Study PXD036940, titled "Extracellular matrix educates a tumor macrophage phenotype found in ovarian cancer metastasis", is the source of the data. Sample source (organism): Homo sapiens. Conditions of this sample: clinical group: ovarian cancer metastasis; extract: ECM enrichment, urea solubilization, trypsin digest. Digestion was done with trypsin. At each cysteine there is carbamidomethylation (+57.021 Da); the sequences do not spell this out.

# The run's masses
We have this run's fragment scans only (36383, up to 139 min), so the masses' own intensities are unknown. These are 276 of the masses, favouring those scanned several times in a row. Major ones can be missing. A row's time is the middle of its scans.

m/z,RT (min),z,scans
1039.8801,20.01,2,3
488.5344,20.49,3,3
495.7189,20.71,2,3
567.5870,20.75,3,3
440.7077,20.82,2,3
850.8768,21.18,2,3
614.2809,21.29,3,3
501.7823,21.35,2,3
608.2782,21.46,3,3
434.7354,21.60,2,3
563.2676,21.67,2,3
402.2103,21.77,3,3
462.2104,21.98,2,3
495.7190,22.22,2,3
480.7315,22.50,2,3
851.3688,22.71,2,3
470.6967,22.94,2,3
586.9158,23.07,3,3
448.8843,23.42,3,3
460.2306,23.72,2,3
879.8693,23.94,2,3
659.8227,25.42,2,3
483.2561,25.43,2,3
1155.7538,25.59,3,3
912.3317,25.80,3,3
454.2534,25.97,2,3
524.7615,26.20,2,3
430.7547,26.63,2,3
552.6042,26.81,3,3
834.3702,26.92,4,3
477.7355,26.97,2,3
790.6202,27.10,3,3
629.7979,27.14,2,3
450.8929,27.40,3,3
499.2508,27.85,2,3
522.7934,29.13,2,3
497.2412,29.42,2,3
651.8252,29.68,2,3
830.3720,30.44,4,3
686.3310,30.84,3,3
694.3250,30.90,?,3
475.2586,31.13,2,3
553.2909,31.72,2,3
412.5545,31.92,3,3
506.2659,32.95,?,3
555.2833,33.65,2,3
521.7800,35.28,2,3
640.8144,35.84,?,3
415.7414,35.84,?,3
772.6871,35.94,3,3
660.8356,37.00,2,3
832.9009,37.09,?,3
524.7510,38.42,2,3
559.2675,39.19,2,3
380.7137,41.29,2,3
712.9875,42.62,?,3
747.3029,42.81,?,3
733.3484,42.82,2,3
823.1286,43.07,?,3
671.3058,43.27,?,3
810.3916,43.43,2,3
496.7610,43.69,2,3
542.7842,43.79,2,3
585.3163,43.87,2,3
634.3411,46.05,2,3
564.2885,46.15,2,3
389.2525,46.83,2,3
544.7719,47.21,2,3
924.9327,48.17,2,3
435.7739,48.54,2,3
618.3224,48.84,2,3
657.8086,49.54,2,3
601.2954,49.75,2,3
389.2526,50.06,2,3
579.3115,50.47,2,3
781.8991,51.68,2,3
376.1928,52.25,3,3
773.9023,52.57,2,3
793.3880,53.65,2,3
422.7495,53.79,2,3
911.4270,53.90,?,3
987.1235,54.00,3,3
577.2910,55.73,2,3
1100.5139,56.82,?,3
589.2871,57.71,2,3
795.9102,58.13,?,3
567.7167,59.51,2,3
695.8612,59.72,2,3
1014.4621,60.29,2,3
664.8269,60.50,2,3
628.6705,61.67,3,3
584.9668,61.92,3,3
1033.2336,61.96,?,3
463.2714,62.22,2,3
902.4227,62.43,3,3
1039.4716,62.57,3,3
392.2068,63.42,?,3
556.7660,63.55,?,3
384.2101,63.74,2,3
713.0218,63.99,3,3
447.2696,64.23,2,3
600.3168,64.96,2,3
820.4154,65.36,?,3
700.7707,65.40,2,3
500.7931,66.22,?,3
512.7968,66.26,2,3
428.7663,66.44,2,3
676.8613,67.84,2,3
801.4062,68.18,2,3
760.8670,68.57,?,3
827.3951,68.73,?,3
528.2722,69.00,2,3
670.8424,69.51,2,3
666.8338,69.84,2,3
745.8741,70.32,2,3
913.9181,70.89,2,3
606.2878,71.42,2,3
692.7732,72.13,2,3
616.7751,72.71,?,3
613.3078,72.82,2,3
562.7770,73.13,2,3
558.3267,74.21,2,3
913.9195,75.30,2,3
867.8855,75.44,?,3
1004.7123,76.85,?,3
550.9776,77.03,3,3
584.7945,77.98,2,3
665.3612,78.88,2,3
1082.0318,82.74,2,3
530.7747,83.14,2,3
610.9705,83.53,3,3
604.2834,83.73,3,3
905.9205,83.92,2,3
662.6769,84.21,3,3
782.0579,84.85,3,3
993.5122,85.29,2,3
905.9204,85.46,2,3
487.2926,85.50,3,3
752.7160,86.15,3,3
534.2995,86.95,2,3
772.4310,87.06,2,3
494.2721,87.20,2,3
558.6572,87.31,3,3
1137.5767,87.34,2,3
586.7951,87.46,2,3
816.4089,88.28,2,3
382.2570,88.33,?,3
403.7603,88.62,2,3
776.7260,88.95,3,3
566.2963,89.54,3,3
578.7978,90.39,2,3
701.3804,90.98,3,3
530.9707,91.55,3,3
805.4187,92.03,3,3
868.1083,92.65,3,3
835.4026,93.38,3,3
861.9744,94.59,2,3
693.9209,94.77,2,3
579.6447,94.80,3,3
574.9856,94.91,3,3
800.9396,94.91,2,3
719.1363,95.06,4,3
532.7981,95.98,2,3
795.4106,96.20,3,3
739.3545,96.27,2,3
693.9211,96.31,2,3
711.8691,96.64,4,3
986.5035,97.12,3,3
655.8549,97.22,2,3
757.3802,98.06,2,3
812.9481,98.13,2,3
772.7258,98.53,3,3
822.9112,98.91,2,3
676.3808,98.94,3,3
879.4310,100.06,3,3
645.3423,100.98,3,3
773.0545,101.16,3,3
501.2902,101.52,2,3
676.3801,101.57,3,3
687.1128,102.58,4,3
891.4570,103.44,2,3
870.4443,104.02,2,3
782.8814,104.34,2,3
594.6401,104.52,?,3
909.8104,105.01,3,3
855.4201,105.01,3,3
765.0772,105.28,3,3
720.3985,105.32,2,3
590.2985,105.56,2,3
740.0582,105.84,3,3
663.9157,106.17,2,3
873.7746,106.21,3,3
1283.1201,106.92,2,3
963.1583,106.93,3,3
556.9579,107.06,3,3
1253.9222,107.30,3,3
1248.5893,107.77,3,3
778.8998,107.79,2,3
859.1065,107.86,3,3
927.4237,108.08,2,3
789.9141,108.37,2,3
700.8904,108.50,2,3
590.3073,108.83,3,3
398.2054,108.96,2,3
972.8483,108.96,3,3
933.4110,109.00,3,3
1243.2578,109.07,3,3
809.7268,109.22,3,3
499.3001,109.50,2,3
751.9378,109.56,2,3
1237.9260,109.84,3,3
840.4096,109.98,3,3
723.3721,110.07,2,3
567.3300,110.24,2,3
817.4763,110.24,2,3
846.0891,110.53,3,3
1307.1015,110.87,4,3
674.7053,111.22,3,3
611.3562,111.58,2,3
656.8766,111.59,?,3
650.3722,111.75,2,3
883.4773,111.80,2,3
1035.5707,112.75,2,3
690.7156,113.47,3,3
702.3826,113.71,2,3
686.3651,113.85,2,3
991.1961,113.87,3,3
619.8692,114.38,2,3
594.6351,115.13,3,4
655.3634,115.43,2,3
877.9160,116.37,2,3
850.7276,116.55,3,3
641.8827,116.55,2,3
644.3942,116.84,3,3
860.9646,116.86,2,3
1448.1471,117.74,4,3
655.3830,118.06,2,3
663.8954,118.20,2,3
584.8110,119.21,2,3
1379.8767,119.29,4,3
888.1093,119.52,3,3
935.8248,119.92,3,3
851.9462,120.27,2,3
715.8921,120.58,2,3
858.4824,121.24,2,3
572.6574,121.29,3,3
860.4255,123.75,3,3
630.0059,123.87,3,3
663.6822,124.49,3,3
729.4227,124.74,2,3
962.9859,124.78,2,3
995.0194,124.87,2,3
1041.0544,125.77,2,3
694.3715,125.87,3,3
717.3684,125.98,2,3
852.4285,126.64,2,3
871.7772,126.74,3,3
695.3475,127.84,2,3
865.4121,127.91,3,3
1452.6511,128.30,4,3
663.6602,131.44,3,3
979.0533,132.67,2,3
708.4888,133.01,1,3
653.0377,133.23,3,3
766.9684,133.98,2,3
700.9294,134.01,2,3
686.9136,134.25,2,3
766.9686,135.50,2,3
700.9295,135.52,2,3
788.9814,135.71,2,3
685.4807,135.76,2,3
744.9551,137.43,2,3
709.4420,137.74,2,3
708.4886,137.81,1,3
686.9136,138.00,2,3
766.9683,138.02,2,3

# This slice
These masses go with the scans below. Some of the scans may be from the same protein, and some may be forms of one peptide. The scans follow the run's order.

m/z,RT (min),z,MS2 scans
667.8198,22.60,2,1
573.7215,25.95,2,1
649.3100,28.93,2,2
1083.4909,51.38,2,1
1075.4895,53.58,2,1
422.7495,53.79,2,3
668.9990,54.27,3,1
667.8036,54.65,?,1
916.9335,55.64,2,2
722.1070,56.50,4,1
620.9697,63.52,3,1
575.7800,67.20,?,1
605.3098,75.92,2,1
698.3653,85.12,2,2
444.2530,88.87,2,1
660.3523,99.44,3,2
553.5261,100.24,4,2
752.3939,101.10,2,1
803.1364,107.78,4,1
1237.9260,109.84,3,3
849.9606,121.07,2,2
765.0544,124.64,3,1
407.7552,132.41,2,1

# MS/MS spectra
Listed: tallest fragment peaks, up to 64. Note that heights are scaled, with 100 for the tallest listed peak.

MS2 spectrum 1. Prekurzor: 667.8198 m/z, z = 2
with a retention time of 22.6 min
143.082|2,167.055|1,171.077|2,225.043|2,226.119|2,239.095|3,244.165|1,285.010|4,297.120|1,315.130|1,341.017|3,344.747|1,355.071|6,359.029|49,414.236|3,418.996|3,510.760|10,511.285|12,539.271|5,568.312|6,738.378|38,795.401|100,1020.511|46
Leading candidate: GP[Oxidation]SGPQGP[Oxidation]GGPP[Oxidation]GPK
Posterior probability: 0.70
Next best: none
From: Collagen alpha-1(I) chain (COL1A1, P02452), if the peptide is right
Peak identities: y2 = 244.165, y4 = 414.236, y5 = 511.285, y6 = 568.312, y8 = 738.378, y9 = 795.401, y11 = 1020.511, y11++ = 510.760, y12++ = 539.271, b2 = 171.077, b4 = 315.130, b4-H2O = 297.120, a2 = 143.082, int(PQ) = 226.119

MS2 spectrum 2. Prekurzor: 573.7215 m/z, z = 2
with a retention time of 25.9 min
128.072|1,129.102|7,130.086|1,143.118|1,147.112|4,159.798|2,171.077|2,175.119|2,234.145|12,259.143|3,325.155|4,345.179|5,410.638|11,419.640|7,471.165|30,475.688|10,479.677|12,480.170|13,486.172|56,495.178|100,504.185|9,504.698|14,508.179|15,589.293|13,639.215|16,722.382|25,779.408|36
Leading candidate: unassigned

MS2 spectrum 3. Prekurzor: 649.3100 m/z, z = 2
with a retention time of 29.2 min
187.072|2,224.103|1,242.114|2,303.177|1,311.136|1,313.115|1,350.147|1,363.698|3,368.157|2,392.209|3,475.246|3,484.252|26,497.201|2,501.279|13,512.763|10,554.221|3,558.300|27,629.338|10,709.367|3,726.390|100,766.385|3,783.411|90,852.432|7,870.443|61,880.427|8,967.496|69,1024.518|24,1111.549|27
Leading candidate: GESGPSGPAGPTGAR
Posterior probability: 0.99
Next best: none
From: Collagen alpha-1(I) chain (COL1A1, P02452)
Peak identities: y3 = 303.177, y5 = 501.279, y6 = 558.300, y7 = 629.338, y8 = 726.390, y8++ = 363.698, y9 = 783.411, y9++ = 392.209, y10 = 870.443, y11 = 967.496, y11++ = 484.252, y12 = 1024.518, y12++ = 512.763, y13 = 1111.549, b2 = 187.072, y8-NH3 = 709.367, y9-NH3 = 766.385, y10-H2O = 852.432, y11-H2O++ = 475.246, b4-H2O = 313.115, b6-H2O = 497.201, b7-H2O = 554.221, int(SGP-H2O) = 224.103, int(SGP) = 242.114

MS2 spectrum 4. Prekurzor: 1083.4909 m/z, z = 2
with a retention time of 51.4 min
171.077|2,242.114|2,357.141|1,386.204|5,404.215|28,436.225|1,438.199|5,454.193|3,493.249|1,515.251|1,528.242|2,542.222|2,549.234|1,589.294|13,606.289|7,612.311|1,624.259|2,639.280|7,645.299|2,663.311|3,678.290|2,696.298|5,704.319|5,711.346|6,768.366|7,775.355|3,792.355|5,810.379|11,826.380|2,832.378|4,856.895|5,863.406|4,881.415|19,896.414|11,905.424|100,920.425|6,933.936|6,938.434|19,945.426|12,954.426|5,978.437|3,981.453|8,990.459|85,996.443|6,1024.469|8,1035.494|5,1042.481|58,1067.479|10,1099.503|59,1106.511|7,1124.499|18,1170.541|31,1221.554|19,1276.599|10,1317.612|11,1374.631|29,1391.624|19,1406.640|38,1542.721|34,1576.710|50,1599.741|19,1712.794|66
Leading candidate: GEP[Oxidation]GPP[Oxidation]GPAGFAGP[Oxidation]P[Oxidation]GADGQP[Oxidation]GAK
Posterior probability: 0.40
Next best: none
From: Collagen alpha-1(I) chain (COL1A1, P02452), if the peptide is right
Peak identities: y11 = 1042.481, y12 = 1099.503, y13 = 1170.541, y14 = 1317.612, y15 = 1374.631, y17 = 1542.721, y18 = 1599.741, y19 = 1712.794, y19++ = 856.895, y20++ = 905.424, y21++ = 933.936, y22++ = 990.459, b4 = 357.141, b5 = 454.193, b7 = 624.259, b9 = 792.355, b11 = 996.443, b12 = 1067.479, b13 = 1124.499, y11-H2O = 1024.469, y20-H2O++ = 896.414, y22-H2O++ = 981.453, b6-H2O = 549.234, b11-H2O = 978.437, int(P[Oxidation]G) = 171.077, int(QP[Oxidation]) = 242.114, int(P[Oxidation]GPP[Oxidation]G) = 438.199, int(P[Oxidation]GADGQ) = 542.222

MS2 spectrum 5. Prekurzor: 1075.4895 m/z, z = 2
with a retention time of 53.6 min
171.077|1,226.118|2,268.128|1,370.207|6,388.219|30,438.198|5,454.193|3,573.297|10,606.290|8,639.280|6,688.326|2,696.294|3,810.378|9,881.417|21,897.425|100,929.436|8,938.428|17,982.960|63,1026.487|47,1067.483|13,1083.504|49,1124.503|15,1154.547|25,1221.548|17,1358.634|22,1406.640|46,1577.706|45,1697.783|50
Leading candidate: GEP[Oxidation]GPP[Oxidation]GPAGFAGPP[Oxidation]GADGQP[Oxidation]GAK
Posterior probability: 0.35
Next best: none
From: Collagen alpha-1(I) chain (COL1A1, P02452), if the peptide is right
Peak identities: y4 = 388.219, y6 = 573.297, y7 = 688.326, y10 = 929.436, y11 = 1026.487, y12 = 1083.504, y13 = 1154.547, y15 = 1358.634, y20++ = 897.425, b5 = 454.193, b12 = 1067.483, b13 = 1124.503, b14 = 1221.548, b18 = 1577.706, y4-H2O = 370.207, int(P[Oxidation]G) = 171.077, int(GPA) = 226.118, int(P[Oxidation]GP) = 268.128, int(P[Oxidation]GPP[Oxidation]G) = 438.198

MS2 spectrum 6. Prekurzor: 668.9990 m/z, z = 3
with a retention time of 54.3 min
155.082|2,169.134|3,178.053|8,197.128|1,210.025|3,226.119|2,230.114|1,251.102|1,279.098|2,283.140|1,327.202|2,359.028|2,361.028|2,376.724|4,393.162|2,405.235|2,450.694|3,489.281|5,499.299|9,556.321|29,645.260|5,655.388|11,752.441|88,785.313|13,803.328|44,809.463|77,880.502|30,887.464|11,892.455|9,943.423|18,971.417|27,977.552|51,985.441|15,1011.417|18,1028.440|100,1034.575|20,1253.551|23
Leading candidate: [Carbamyl]-SGDRGETGPAGPAGPVGPVGAR
Posterior probability: 0.85
Next best: none
From: Collagen alpha-1(I) chain (COL1A1, P02452)
Peak identities: y5 = 499.299, y6 = 556.321, y7 = 655.388, y8 = 752.441, y8++ = 376.724, y9 = 809.463, y9++ = 405.235, y10 = 880.502, y11 = 977.552, y11++ = 489.281, y12 = 1034.575, b6 = 645.260, b8 = 803.328, b9++ = 450.694, b10 = 971.417, b11 = 1028.440, b14 = 1253.551, b8-H2O = 785.313, b8-H2O++ = 393.162, b11-NH3 = 1011.417, a10 = 943.423, int(GP) = 155.082, int(PV-CO) = 169.134, int(PV) = 197.128, int(GPA) = 226.119, int(GPAG) = 283.140

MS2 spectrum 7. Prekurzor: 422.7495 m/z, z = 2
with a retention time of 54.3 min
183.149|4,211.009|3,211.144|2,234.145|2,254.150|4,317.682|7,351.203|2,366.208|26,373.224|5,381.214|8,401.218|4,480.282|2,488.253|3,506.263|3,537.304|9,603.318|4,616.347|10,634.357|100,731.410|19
Leading candidate: IPPGVFSK
Posterior probability: 0.99
Next best: none
From: Prolargin (PRELP, P51888)
Peak identities: y2 = 234.145, y3 = 381.214, y4 = 480.282, y5 = 537.304, y6 = 634.357, y6++ = 317.682, y7 = 731.410, y7++ = 366.208, b2 = 211.144, y6-H2O = 616.347, a2 = 183.149, int(PGV) = 254.150, int(PPGV) = 351.203, int(PGVF) = 401.218, int(PGVFS) = 488.253

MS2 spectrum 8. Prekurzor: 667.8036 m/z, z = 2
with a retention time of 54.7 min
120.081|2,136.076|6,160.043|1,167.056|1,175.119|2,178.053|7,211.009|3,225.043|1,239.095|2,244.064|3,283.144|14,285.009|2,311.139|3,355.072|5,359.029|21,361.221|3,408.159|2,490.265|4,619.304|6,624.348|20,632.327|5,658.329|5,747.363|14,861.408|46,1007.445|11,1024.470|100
Leading candidate: YFYNQEESVR
Posterior probability: 0.99
Next best: none
From: HLA class II histocompatibility antigen, DRB1 beta chain (HLA-DRB1, P01911)
Peak identities: y1 = 175.119, y3 = 361.221, y4 = 490.265, y5 = 619.304, y6 = 747.363, y7 = 861.408, y8 = 1024.470, b2 = 311.139, y8-NH3 = 1007.445, a2 = 283.144, F immonium = 120.081, Y immonium = 136.076

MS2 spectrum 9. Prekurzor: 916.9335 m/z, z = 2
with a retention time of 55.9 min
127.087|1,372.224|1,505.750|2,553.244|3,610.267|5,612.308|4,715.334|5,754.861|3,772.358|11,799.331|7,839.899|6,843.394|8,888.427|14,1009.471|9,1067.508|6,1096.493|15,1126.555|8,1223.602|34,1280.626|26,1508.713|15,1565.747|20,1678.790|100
Leading candidate: GPP[Oxidation]GPMGPP[Oxidation]GLAGPP[Oxidation]GESGR
Posterior probability: 0.70
Next best: none
From: Collagen alpha-1(I) chain (COL1A1, P02452), if the peptide is right
Peak identities: y7 = 715.334, y8 = 772.358, y9 = 843.394, y12 = 1126.555, y13 = 1223.602, y13++ = 612.308, y14 = 1280.626, y16 = 1508.713, y16++ = 754.861, y17 = 1565.747, y18 = 1678.790, y18++ = 839.899, y19++ = 888.427, b6 = 553.244, b7 = 610.267, a2 = 127.087

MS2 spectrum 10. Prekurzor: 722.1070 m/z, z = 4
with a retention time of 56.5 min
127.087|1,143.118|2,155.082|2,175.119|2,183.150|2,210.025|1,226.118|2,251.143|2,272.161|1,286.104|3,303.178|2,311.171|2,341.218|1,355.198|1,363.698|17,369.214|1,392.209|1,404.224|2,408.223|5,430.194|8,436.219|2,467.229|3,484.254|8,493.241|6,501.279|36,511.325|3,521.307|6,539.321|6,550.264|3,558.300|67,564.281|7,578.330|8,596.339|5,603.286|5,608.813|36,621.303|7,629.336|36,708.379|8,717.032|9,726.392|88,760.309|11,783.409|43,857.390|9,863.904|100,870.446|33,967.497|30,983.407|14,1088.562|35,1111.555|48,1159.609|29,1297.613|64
Leading candidate: GLTGPIGPP[Oxidation]GPAGAP[Oxidation]GDKGESGP[Oxidation]SGPAGPTGAR
Posterior probability: 0.15
Next best: GLTGPIGP[Oxidation]P[Oxidation]GPAGAP[Oxidation]GDKGESGPSGPAGPTGAR 0.10; GLTGPIGPP[Oxidation]GP[Oxidation]AGAP[Oxidation]GDKGESGPSGPAGPTGAR 0.05
The doubt is over which residue is modified.
From: Collagen alpha-1(I) chain (COL1A1, P02452), if the peptide is right
Peak identities (first sequence): y1 = 175.119, y3 = 303.178, y4 = 404.224, y5 = 501.279, y5++ = 251.143, y6 = 558.300, y7 = 629.336, y8 = 726.392, y8++ = 363.698, y9 = 783.409, y9++ = 392.209, y10 = 870.446, y13++ = 564.281, y19++ = 863.904, b3 = 272.161, b6 = 539.321, b7 = 596.339, b14 = 1159.609, y5-NH3 = 484.254, y8-H2O = 708.379, b4-H2O = 311.171, b5-H2O = 408.223, b6-H2O = 521.307, b7-H2O = 578.330, a2 = 143.118, a6 = 511.325, int(GP-CO) = 127.087, int(GP) = 155.082, int(GPA) = 226.118, int(P[Oxidation]GD) = 286.104, int(LTGP) = 369.214, int(DKGE) = 430.194, int(PP[Oxidation]GPA) = 436.219, int(P[Oxidation]GPAGA) = 467.229, int(PP[Oxidation]GPAG) = 493.241

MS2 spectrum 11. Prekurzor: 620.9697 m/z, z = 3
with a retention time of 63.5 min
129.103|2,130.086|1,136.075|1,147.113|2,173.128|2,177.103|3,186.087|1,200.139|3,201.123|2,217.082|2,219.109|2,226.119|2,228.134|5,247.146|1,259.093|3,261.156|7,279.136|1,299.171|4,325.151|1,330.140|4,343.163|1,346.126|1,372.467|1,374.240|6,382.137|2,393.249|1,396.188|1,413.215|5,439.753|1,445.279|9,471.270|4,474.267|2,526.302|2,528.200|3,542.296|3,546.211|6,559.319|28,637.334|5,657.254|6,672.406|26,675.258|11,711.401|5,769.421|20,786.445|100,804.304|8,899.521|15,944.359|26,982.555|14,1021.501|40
Leading candidate: SGGQSEEEASINLNAINK
Posterior probability: 0.99
Next best: none
From: Fructose-bisphosphate aldolase A (ALDOA, P04075)
Peak identities: y1 = 147.113, y2 = 261.156, y3 = 374.240, y4 = 445.279, y5 = 559.319, y6 = 672.406, y7 = 786.445, y8 = 899.521, b4 = 330.140, b6 = 546.211, b7 = 675.258, b8 = 804.304, y1-H2O = 129.103, y1-NH3 = 130.086, y5-NH3 = 542.296, y7-NH3 = 769.421, b6-H2O = 528.200, b7-H2O = 657.254, b10-H2O = 944.359, int(SI-CO) = 173.128, int(GQ) = 186.087, int(IN-CO) = 200.139, int(SI) = 201.123, int(SE) = 217.082, int(IN) = 228.134, int(EE) = 259.093, int(LNA) = 299.171, int(SEE) = 346.126, int(NLNA) = 413.215

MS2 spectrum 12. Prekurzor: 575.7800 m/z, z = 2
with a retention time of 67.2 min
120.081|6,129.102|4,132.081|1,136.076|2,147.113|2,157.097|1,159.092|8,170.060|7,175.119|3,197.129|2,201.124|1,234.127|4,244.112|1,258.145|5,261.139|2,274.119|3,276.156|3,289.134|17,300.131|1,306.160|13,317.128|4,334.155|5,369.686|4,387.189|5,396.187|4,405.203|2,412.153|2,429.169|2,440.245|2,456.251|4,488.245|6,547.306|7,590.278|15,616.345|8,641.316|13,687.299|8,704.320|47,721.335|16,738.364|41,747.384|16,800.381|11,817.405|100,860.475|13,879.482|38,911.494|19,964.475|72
Leading candidate: WFLNGQEEK
Posterior probability: 0.99
Next best: none
From: HLA class II histocompatibility antigen, DRB1 beta chain (HLA-DRB1, P01911)
Peak identities: y1 = 147.113, y2 = 276.156, y5 = 590.278, y6 = 704.320, y7 = 817.405, y8 = 964.475, b2 = 334.155, y1-H2O = 129.102, y2-H2O = 258.145, y3-H2O = 387.189, y6-NH3 = 687.299, y7-NH3 = 800.381, a2 = 306.160, int(NGQ) = 300.131, F immonium = 120.081, W immonium = 159.092

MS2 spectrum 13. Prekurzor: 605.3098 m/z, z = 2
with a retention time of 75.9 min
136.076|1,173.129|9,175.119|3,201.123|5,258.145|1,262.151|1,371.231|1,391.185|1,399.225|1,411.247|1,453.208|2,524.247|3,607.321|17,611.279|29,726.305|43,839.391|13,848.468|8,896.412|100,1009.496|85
Leading candidate: SILGIDSAYDR
Posterior probability: 0.99
Next best: none
From: UDP-glucose:glycoprotein glucosyltransferase 1 (UGGT1, Q9NYU2)
Peak identities: y1 = 175.119, y3 = 453.208, y4 = 524.247, y5 = 611.279, y6 = 726.305, y7 = 839.391, y8 = 896.412, y9 = 1009.496, b2 = 201.123, b4 = 371.231, a2 = 173.129, int(LGID) = 399.225, Y immonium = 136.076

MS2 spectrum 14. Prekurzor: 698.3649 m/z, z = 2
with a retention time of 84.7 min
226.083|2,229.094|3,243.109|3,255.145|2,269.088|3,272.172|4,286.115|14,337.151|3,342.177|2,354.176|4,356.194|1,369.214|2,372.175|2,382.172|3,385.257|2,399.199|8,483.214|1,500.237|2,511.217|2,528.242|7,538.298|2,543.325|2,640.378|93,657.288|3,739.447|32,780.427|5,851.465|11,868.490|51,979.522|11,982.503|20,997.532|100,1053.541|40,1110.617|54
Leading candidate: [Carbamyl]-NQLEEVPSALPR
Posterior probability: 0.50
Next best: none
From: Prolargin (PRELP, P51888), if the peptide is right
Peak identities: y2 = 272.172, y3 = 385.257, y5 = 543.325, y6 = 640.378, y7 = 739.447, y8 = 868.490, y9 = 997.532, y10 = 1110.617, b2 = 286.115, b3 = 399.199, b4 = 528.242, b5 = 657.288, y2-NH3 = 255.145, y8-NH3 = 851.465, y9-H2O = 979.522, b2-NH3 = 269.088, b3-NH3 = 382.172, b4-NH3 = 511.217, int(PSAL) = 369.214, int(LEE) = 372.175, int(QLEE) = 500.237

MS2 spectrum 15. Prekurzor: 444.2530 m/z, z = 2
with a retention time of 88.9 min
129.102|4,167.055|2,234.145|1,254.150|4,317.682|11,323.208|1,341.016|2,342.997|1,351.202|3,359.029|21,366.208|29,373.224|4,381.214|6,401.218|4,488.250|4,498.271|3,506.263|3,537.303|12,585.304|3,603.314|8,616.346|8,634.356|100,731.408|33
Against scan 7, this peptide measures about 43.01 Da heavier. Shared peaks include scan 7's y2, y3, y5, y6, y6++, y7 and y7++. Shifted by that mass: scan 7's b2 to 254.150.
Leading candidate: [Carbamyl]-IPPGVFSK
Posterior probability: 0.85
Next best: none
From: Prolargin (PRELP, P51888)
Peak identities: y2 = 234.145, y3 = 381.214, y5 = 537.303, y6 = 634.356, y6++ = 317.682, y7 = 731.408, y7++ = 366.208, b2 = 254.150, b3 = 351.202, y6-H2O = 616.346, a1 = 129.102, a3 = 323.208, int(PGVF) = 401.218, int(PGVFS) = 488.250, int(PPGVF) = 498.271, int(PPGVFS) = 585.304

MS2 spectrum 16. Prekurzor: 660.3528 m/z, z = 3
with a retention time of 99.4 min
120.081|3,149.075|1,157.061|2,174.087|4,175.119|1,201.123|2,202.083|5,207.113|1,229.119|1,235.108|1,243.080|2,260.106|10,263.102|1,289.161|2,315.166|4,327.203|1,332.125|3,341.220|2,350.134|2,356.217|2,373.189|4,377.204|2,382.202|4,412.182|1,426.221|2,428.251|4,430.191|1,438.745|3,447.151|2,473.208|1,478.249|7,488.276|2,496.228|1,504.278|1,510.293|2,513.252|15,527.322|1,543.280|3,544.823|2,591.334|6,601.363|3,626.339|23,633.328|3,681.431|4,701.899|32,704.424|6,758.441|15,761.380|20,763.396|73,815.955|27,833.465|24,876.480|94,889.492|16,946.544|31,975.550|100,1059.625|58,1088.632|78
Leading candidate: NSFN[Deamidated]ISNLLVLHLSHNR
Posterior probability: 0.98
Next best: none
From: Prolargin (PRELP, P51888)
Peak identities: y1 = 175.119, y2 = 289.161, y3 = 426.221, y4 = 513.252, y5 = 626.339, y6 = 763.396, y6++ = 382.202, y7 = 876.480, y7++ = 438.745, y8 = 975.550, y8++ = 488.276, y9 = 1088.632, y9++ = 544.823, y10++ = 601.363, y12++ = 701.899, y13++ = 758.441, y14++ = 815.955, y15++ = 889.492, b2 = 202.083, y4-NH3 = 496.228, b3-NH3 = 332.125, b4-NH3 = 447.151, a2 = 174.087, int(IS) = 201.123, int(SF-CO) = 207.113, int(N[Deamidated]I) = 229.119, int(SF) = 235.108, int(FN[Deamidated]) = 263.102, int(ISN) = 315.166, int(NLL) = 341.220, int(SFN[Deamidated]) = 350.134, int(ISNL) = 428.251, int(N[Deamidated]ISN) = 430.191, F immonium = 120.081

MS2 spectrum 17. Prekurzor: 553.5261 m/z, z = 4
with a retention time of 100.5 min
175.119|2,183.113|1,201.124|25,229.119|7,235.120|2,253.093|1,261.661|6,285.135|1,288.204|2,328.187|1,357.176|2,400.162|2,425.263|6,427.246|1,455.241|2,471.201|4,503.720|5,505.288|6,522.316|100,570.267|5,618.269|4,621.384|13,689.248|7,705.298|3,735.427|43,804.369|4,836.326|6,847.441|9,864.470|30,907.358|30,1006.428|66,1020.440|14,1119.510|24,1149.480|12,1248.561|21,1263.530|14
Leading candidate: DLVAFHDFSSDLENVPHLR
Posterior probability: 0.99
Next best: none
From: Prolargin (PRELP, P51888)
Peak identities: y1 = 175.119, y2 = 288.204, y3 = 425.263, y4 = 522.316, y4++ = 261.661, y5 = 621.384, y6 = 735.427, y7 = 864.470, b2 = 229.119, b3 = 328.187, b10 = 1119.510, y4-NH3 = 505.288, y7-NH3 = 847.441, a2 = 201.124, int(PH) = 235.120, int(HD) = 253.093, int(FH) = 285.135, int(LEN) = 357.176, int(FHD) = 400.162, int(VAFH) = 455.241, int(AFHD) = 471.201

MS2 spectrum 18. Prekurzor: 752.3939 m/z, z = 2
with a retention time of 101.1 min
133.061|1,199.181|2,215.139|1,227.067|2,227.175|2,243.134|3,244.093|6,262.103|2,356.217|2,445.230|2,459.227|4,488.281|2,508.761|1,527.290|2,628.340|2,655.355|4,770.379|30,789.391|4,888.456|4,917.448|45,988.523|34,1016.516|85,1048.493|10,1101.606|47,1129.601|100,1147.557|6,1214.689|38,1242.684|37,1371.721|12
Leading candidate: DRVGVQDFVLLEN
Posterior probability: 0.99
Next best: none
From: Unconventional myosin-Ic (MYO1C, O00159)
Peak identities: y1 = 133.061, y2 = 262.103, b5 = 527.290, b6 = 655.355, b7 = 770.379, b8 = 917.448, b8++ = 459.227, b9 = 1016.516, b9++ = 508.761, b10 = 1129.601, b11 = 1242.684, b12 = 1371.721, y2-H2O = 244.093, a9 = 988.523, a10 = 1101.606, a11 = 1214.689, int(LL-CO) = 199.181, int(LE-CO) = 215.139, int(LL) = 227.175, int(LE) = 243.134, int(LLE) = 356.217

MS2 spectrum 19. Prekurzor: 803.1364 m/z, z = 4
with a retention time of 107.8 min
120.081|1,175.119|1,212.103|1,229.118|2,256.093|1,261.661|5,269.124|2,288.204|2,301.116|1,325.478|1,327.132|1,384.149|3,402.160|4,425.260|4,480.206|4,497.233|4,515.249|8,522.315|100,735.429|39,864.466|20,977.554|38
Relative to scan 17, this peptide measures about 998.44 Da heavier. Shared peaks include that scan's y1, y2, y3, y4, y4++, y6 and y7.
Leading candidate: IN[Deamidated]GTQICPNDLVAFHDFSSDLENVPHLR
Posterior probability: 0.90
Next best: none
From: Prolargin (PRELP, P51888)
Peak identities: y1 = 175.119, y2 = 288.204, y3 = 425.260, y4 = 522.315, y4++ = 261.661, y6 = 735.429, y7 = 864.466, y8 = 977.554, b2 = 229.118, b5 = 515.249, b5-H2O = 497.233, int(PN) = 212.103, int(PND) = 327.132, int(N[Deamidated]GTQ) = 402.160, F immonium = 120.081

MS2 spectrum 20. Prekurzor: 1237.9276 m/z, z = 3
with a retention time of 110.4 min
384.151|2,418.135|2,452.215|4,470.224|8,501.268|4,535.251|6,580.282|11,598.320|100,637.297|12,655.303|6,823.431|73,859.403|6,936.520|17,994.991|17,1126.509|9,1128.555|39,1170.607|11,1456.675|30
Leading candidate: TGDAGPVGPP[Oxidation]GP[Oxidation]P[Oxidation]GPPGP[Oxidation]PGPPSAGFDFSFLPQPPQEK
Posterior probability: 0.05
Next best: TGDAGPVGP[Oxidation]P[Oxidation]GPP[Oxidation]GPPGP[Oxidation]PGPPSAGFDFSFLPQPPQEK 0.05; TGDAGPVGP[Oxidation]P[Oxidation]GP[Oxidation]PGPPGPP[Oxidation]GPPSAGFDFSFLPQPPQEK 0.05; TGDAGPVGPP[Oxidation]GP[Oxidation]PGPP[Oxidation]GP[Oxidation]PGPPSAGFDFSFLPQPPQEK 0.05
The doubt is over which residue is modified.
From: Collagen alpha-1(I) chain (COL1A1, P02452), if the peptide is right
Peak identities (first sequence): y4 = 501.268, y5 = 598.320, y7 = 823.431, y8 = 936.520, y10 = 1170.607, y18++ = 994.991, y21++ = 1128.555, b8 = 655.303, b17 = 1456.675, b5-H2O = 384.151, b8-H2O = 637.297, int(PPQE) = 452.215, int(P[Oxidation]P[Oxidation]GPPG) = 535.251

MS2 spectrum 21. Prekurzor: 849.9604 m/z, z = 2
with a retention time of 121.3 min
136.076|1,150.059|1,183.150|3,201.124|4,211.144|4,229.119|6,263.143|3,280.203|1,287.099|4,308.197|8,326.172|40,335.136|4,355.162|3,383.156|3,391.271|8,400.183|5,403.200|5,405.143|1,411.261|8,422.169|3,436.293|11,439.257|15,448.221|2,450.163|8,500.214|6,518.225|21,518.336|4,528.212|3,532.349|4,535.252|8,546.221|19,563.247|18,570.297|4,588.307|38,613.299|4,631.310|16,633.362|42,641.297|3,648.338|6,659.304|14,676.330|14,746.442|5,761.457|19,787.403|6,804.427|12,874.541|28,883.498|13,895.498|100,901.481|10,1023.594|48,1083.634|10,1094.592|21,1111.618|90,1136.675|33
Leading candidate: LDGNYLKPPIPLDLM
Posterior probability: 0.99
Next best: none
From: Prolargin (PRELP, P51888)
Peak identities: y1 = 150.059, y2 = 263.143, y5 = 588.307, y8 = 895.498, y9 = 1023.594, y10 = 1136.675, b2 = 229.119, b4 = 400.183, b5 = 563.247, b6 = 676.330, b7 = 804.427, b8 = 901.481, b10 = 1111.618, y5-H2O = 570.297, b4-NH3 = 383.156, b5-NH3 = 546.221, b6-NH3 = 659.304, b7-NH3 = 787.403, b10-NH3 = 1094.592, a2 = 201.124, a5 = 535.252, a6 = 648.338, int(PI-CO) = 183.150, int(PI) = 211.144, int(DGN) = 287.099, int(PPI) = 308.197, int(PLD) = 326.172, int(GNY) = 335.136, int(LKPP) = 436.293, int(IPLD) = 439.257, int(GNYL) = 448.221, int(DGNY) = 450.163, int(PPIPL) = 518.336, int(PPIPLD) = 633.362, Y immonium = 136.076

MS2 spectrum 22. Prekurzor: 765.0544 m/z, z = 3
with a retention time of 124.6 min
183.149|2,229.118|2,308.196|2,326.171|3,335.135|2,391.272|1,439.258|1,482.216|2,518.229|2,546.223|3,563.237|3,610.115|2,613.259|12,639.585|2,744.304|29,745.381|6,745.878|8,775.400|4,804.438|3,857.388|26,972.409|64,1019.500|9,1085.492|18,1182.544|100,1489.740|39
Compared with scan 21, the neutral mass is about 594.24 Da heavier. Recurring here: that scan's b2, b5 and b7. Moved by the same mass: scan 21's y1 to 744.304 (y5 here), y2 to 857.388 (y6 here), y5 to 1182.544 (y9 here), y8 to 1489.740 (y12 here).
Leading candidate: LDGNYLKPPIPLDLMMCFR
Posterior probability: 0.99
Next best: none
From: Prolargin (PRELP, P51888)
Peak identities: y3 = 482.216, y4 = 613.259, y5 = 744.304, y6 = 857.388, y7 = 972.409, y8 = 1085.492, y9 = 1182.544, y12 = 1489.740, y12++ = 745.381, b2 = 229.118, b5 = 563.237, b7 = 804.438, b5-NH3 = 546.223, int(PPI) = 308.196, int(PLD) = 326.171, int(GNY) = 335.135, int(IPLD) = 439.258, y12++ M+1 = 745.878

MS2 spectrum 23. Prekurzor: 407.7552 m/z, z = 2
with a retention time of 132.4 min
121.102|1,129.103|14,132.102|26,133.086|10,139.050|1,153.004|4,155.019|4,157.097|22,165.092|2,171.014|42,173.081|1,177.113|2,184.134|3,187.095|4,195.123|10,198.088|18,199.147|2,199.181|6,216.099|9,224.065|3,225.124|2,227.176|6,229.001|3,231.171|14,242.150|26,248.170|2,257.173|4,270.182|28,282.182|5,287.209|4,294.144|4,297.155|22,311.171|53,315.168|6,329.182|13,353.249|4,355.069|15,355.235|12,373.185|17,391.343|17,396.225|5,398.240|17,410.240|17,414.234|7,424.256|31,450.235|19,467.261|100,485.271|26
Leading candidate: [Carbamyl]-LLQSVVI
Posterior probability: 0.90
Next best: none
From: Prolargin (PRELP, P51888)
Peak identities: y1 = 132.102, y2 = 231.171, b1 = 157.097, b2 = 270.182, b3 = 398.240, b4 = 485.271, b4-H2O = 467.261, a1 = 129.103, int(QSV-H2O) = 297.155, int(LQS-H2O) = 311.171, int(QSV) = 315.168, int(LQS) = 329.182, int(QSVV) = 414.234

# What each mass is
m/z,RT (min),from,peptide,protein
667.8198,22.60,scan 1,GP[Oxidation]SGPQGP[Oxidation]GGPP[Oxidation]GPK (uncertain),"COL1A1, if the peptide is right"
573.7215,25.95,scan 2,no label,-
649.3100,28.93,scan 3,GESGPSGPAGPTGAR,COL1A1
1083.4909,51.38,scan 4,GEP[Oxidation]GPP[Oxidation]GPAGFAGP[Oxidation]P[Oxidation]GADGQP[Oxidation]GAK (only a guess),"COL1A1, if the peptide is right"
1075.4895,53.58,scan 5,GEP[Oxidation]GPP[Oxidation]GPAGFAGPP[Oxidation]GADGQP[Oxidation]GAK (only a guess),"COL1A1, if the peptide is right"
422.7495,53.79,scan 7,IPPGVFSK,PRELP
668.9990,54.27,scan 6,[Carbamyl]-SGDRGETGPAGPAGPVGPVGAR,COL1A1
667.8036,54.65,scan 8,YFYNQEESVR,HLA-DRB1
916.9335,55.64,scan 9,GPP[Oxidation]GPMGPP[Oxidation]GLAGPP[Oxidation]GESGR (uncertain),"COL1A1, if the peptide is right"
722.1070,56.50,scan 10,GLTGPIGPP[Oxidation]GPAGAP[Oxidation]GDKGESGP[Oxidation]SGPAGPTGAR (only a guess),"COL1A1, if the peptide is right"
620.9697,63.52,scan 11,SGGQSEEEASINLNAINK,ALDOA
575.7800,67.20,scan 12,WFLNGQEEK,HLA-DRB1
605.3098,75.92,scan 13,SILGIDSAYDR,UGGT1
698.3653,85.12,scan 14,[Carbamyl]-NQLEEVPSALPR (uncertain),"PRELP, if the peptide is right"
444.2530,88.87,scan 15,[Carbamyl]-IPPGVFSK,PRELP
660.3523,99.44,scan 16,NSFN[Deamidated]ISNLLVLHLSHNR,PRELP
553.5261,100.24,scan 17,DLVAFHDFSSDLENVPHLR,PRELP
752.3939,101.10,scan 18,DRVGVQDFVLLEN,MYO1C
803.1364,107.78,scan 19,IN[Deamidated]GTQICPNDLVAFHDFSSDLENVPHLR,PRELP
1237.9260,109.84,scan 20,TGDAGPVGPP[Oxidation]GP[Oxidation]P[Oxidation]GPPGP[Oxidation]PGPPSAGFDFSFLPQPPQEK (only a guess),"COL1A1, if the peptide is right"
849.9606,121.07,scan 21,LDGNYLKPPIPLDLM,PRELP
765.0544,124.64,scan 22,LDGNYLKPPIPLDLMMCFR,PRELP
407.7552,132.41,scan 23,[Carbamyl]-LLQSVVI,PRELP

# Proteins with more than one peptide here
- Scans 3 and 6: 2 peptides of Collagen alpha-1(I) chain (COL1A1, P02452). These scans cover residues 782-796 and 1063-1084 of its 1464 residues. Scans 1, 4, 5, 9, 10 and 20 may belong here too.
- Scans 7, 15, 16, 17, 19, 21, 22 and 23: 7 peptides of Prolargin (PRELP, P51888). These scans cover residues 186-193, 286-302, 326-353 and 357-382 of its 382 residues. Scan 14 may belong here too.
- Scans 8 and 12: 2 peptides of HLA class II histocompatibility antigen, DRB1 beta chain (HLA-DRB1, P01911). These scans cover residues 59-68 and 160-168 of its 266 residues.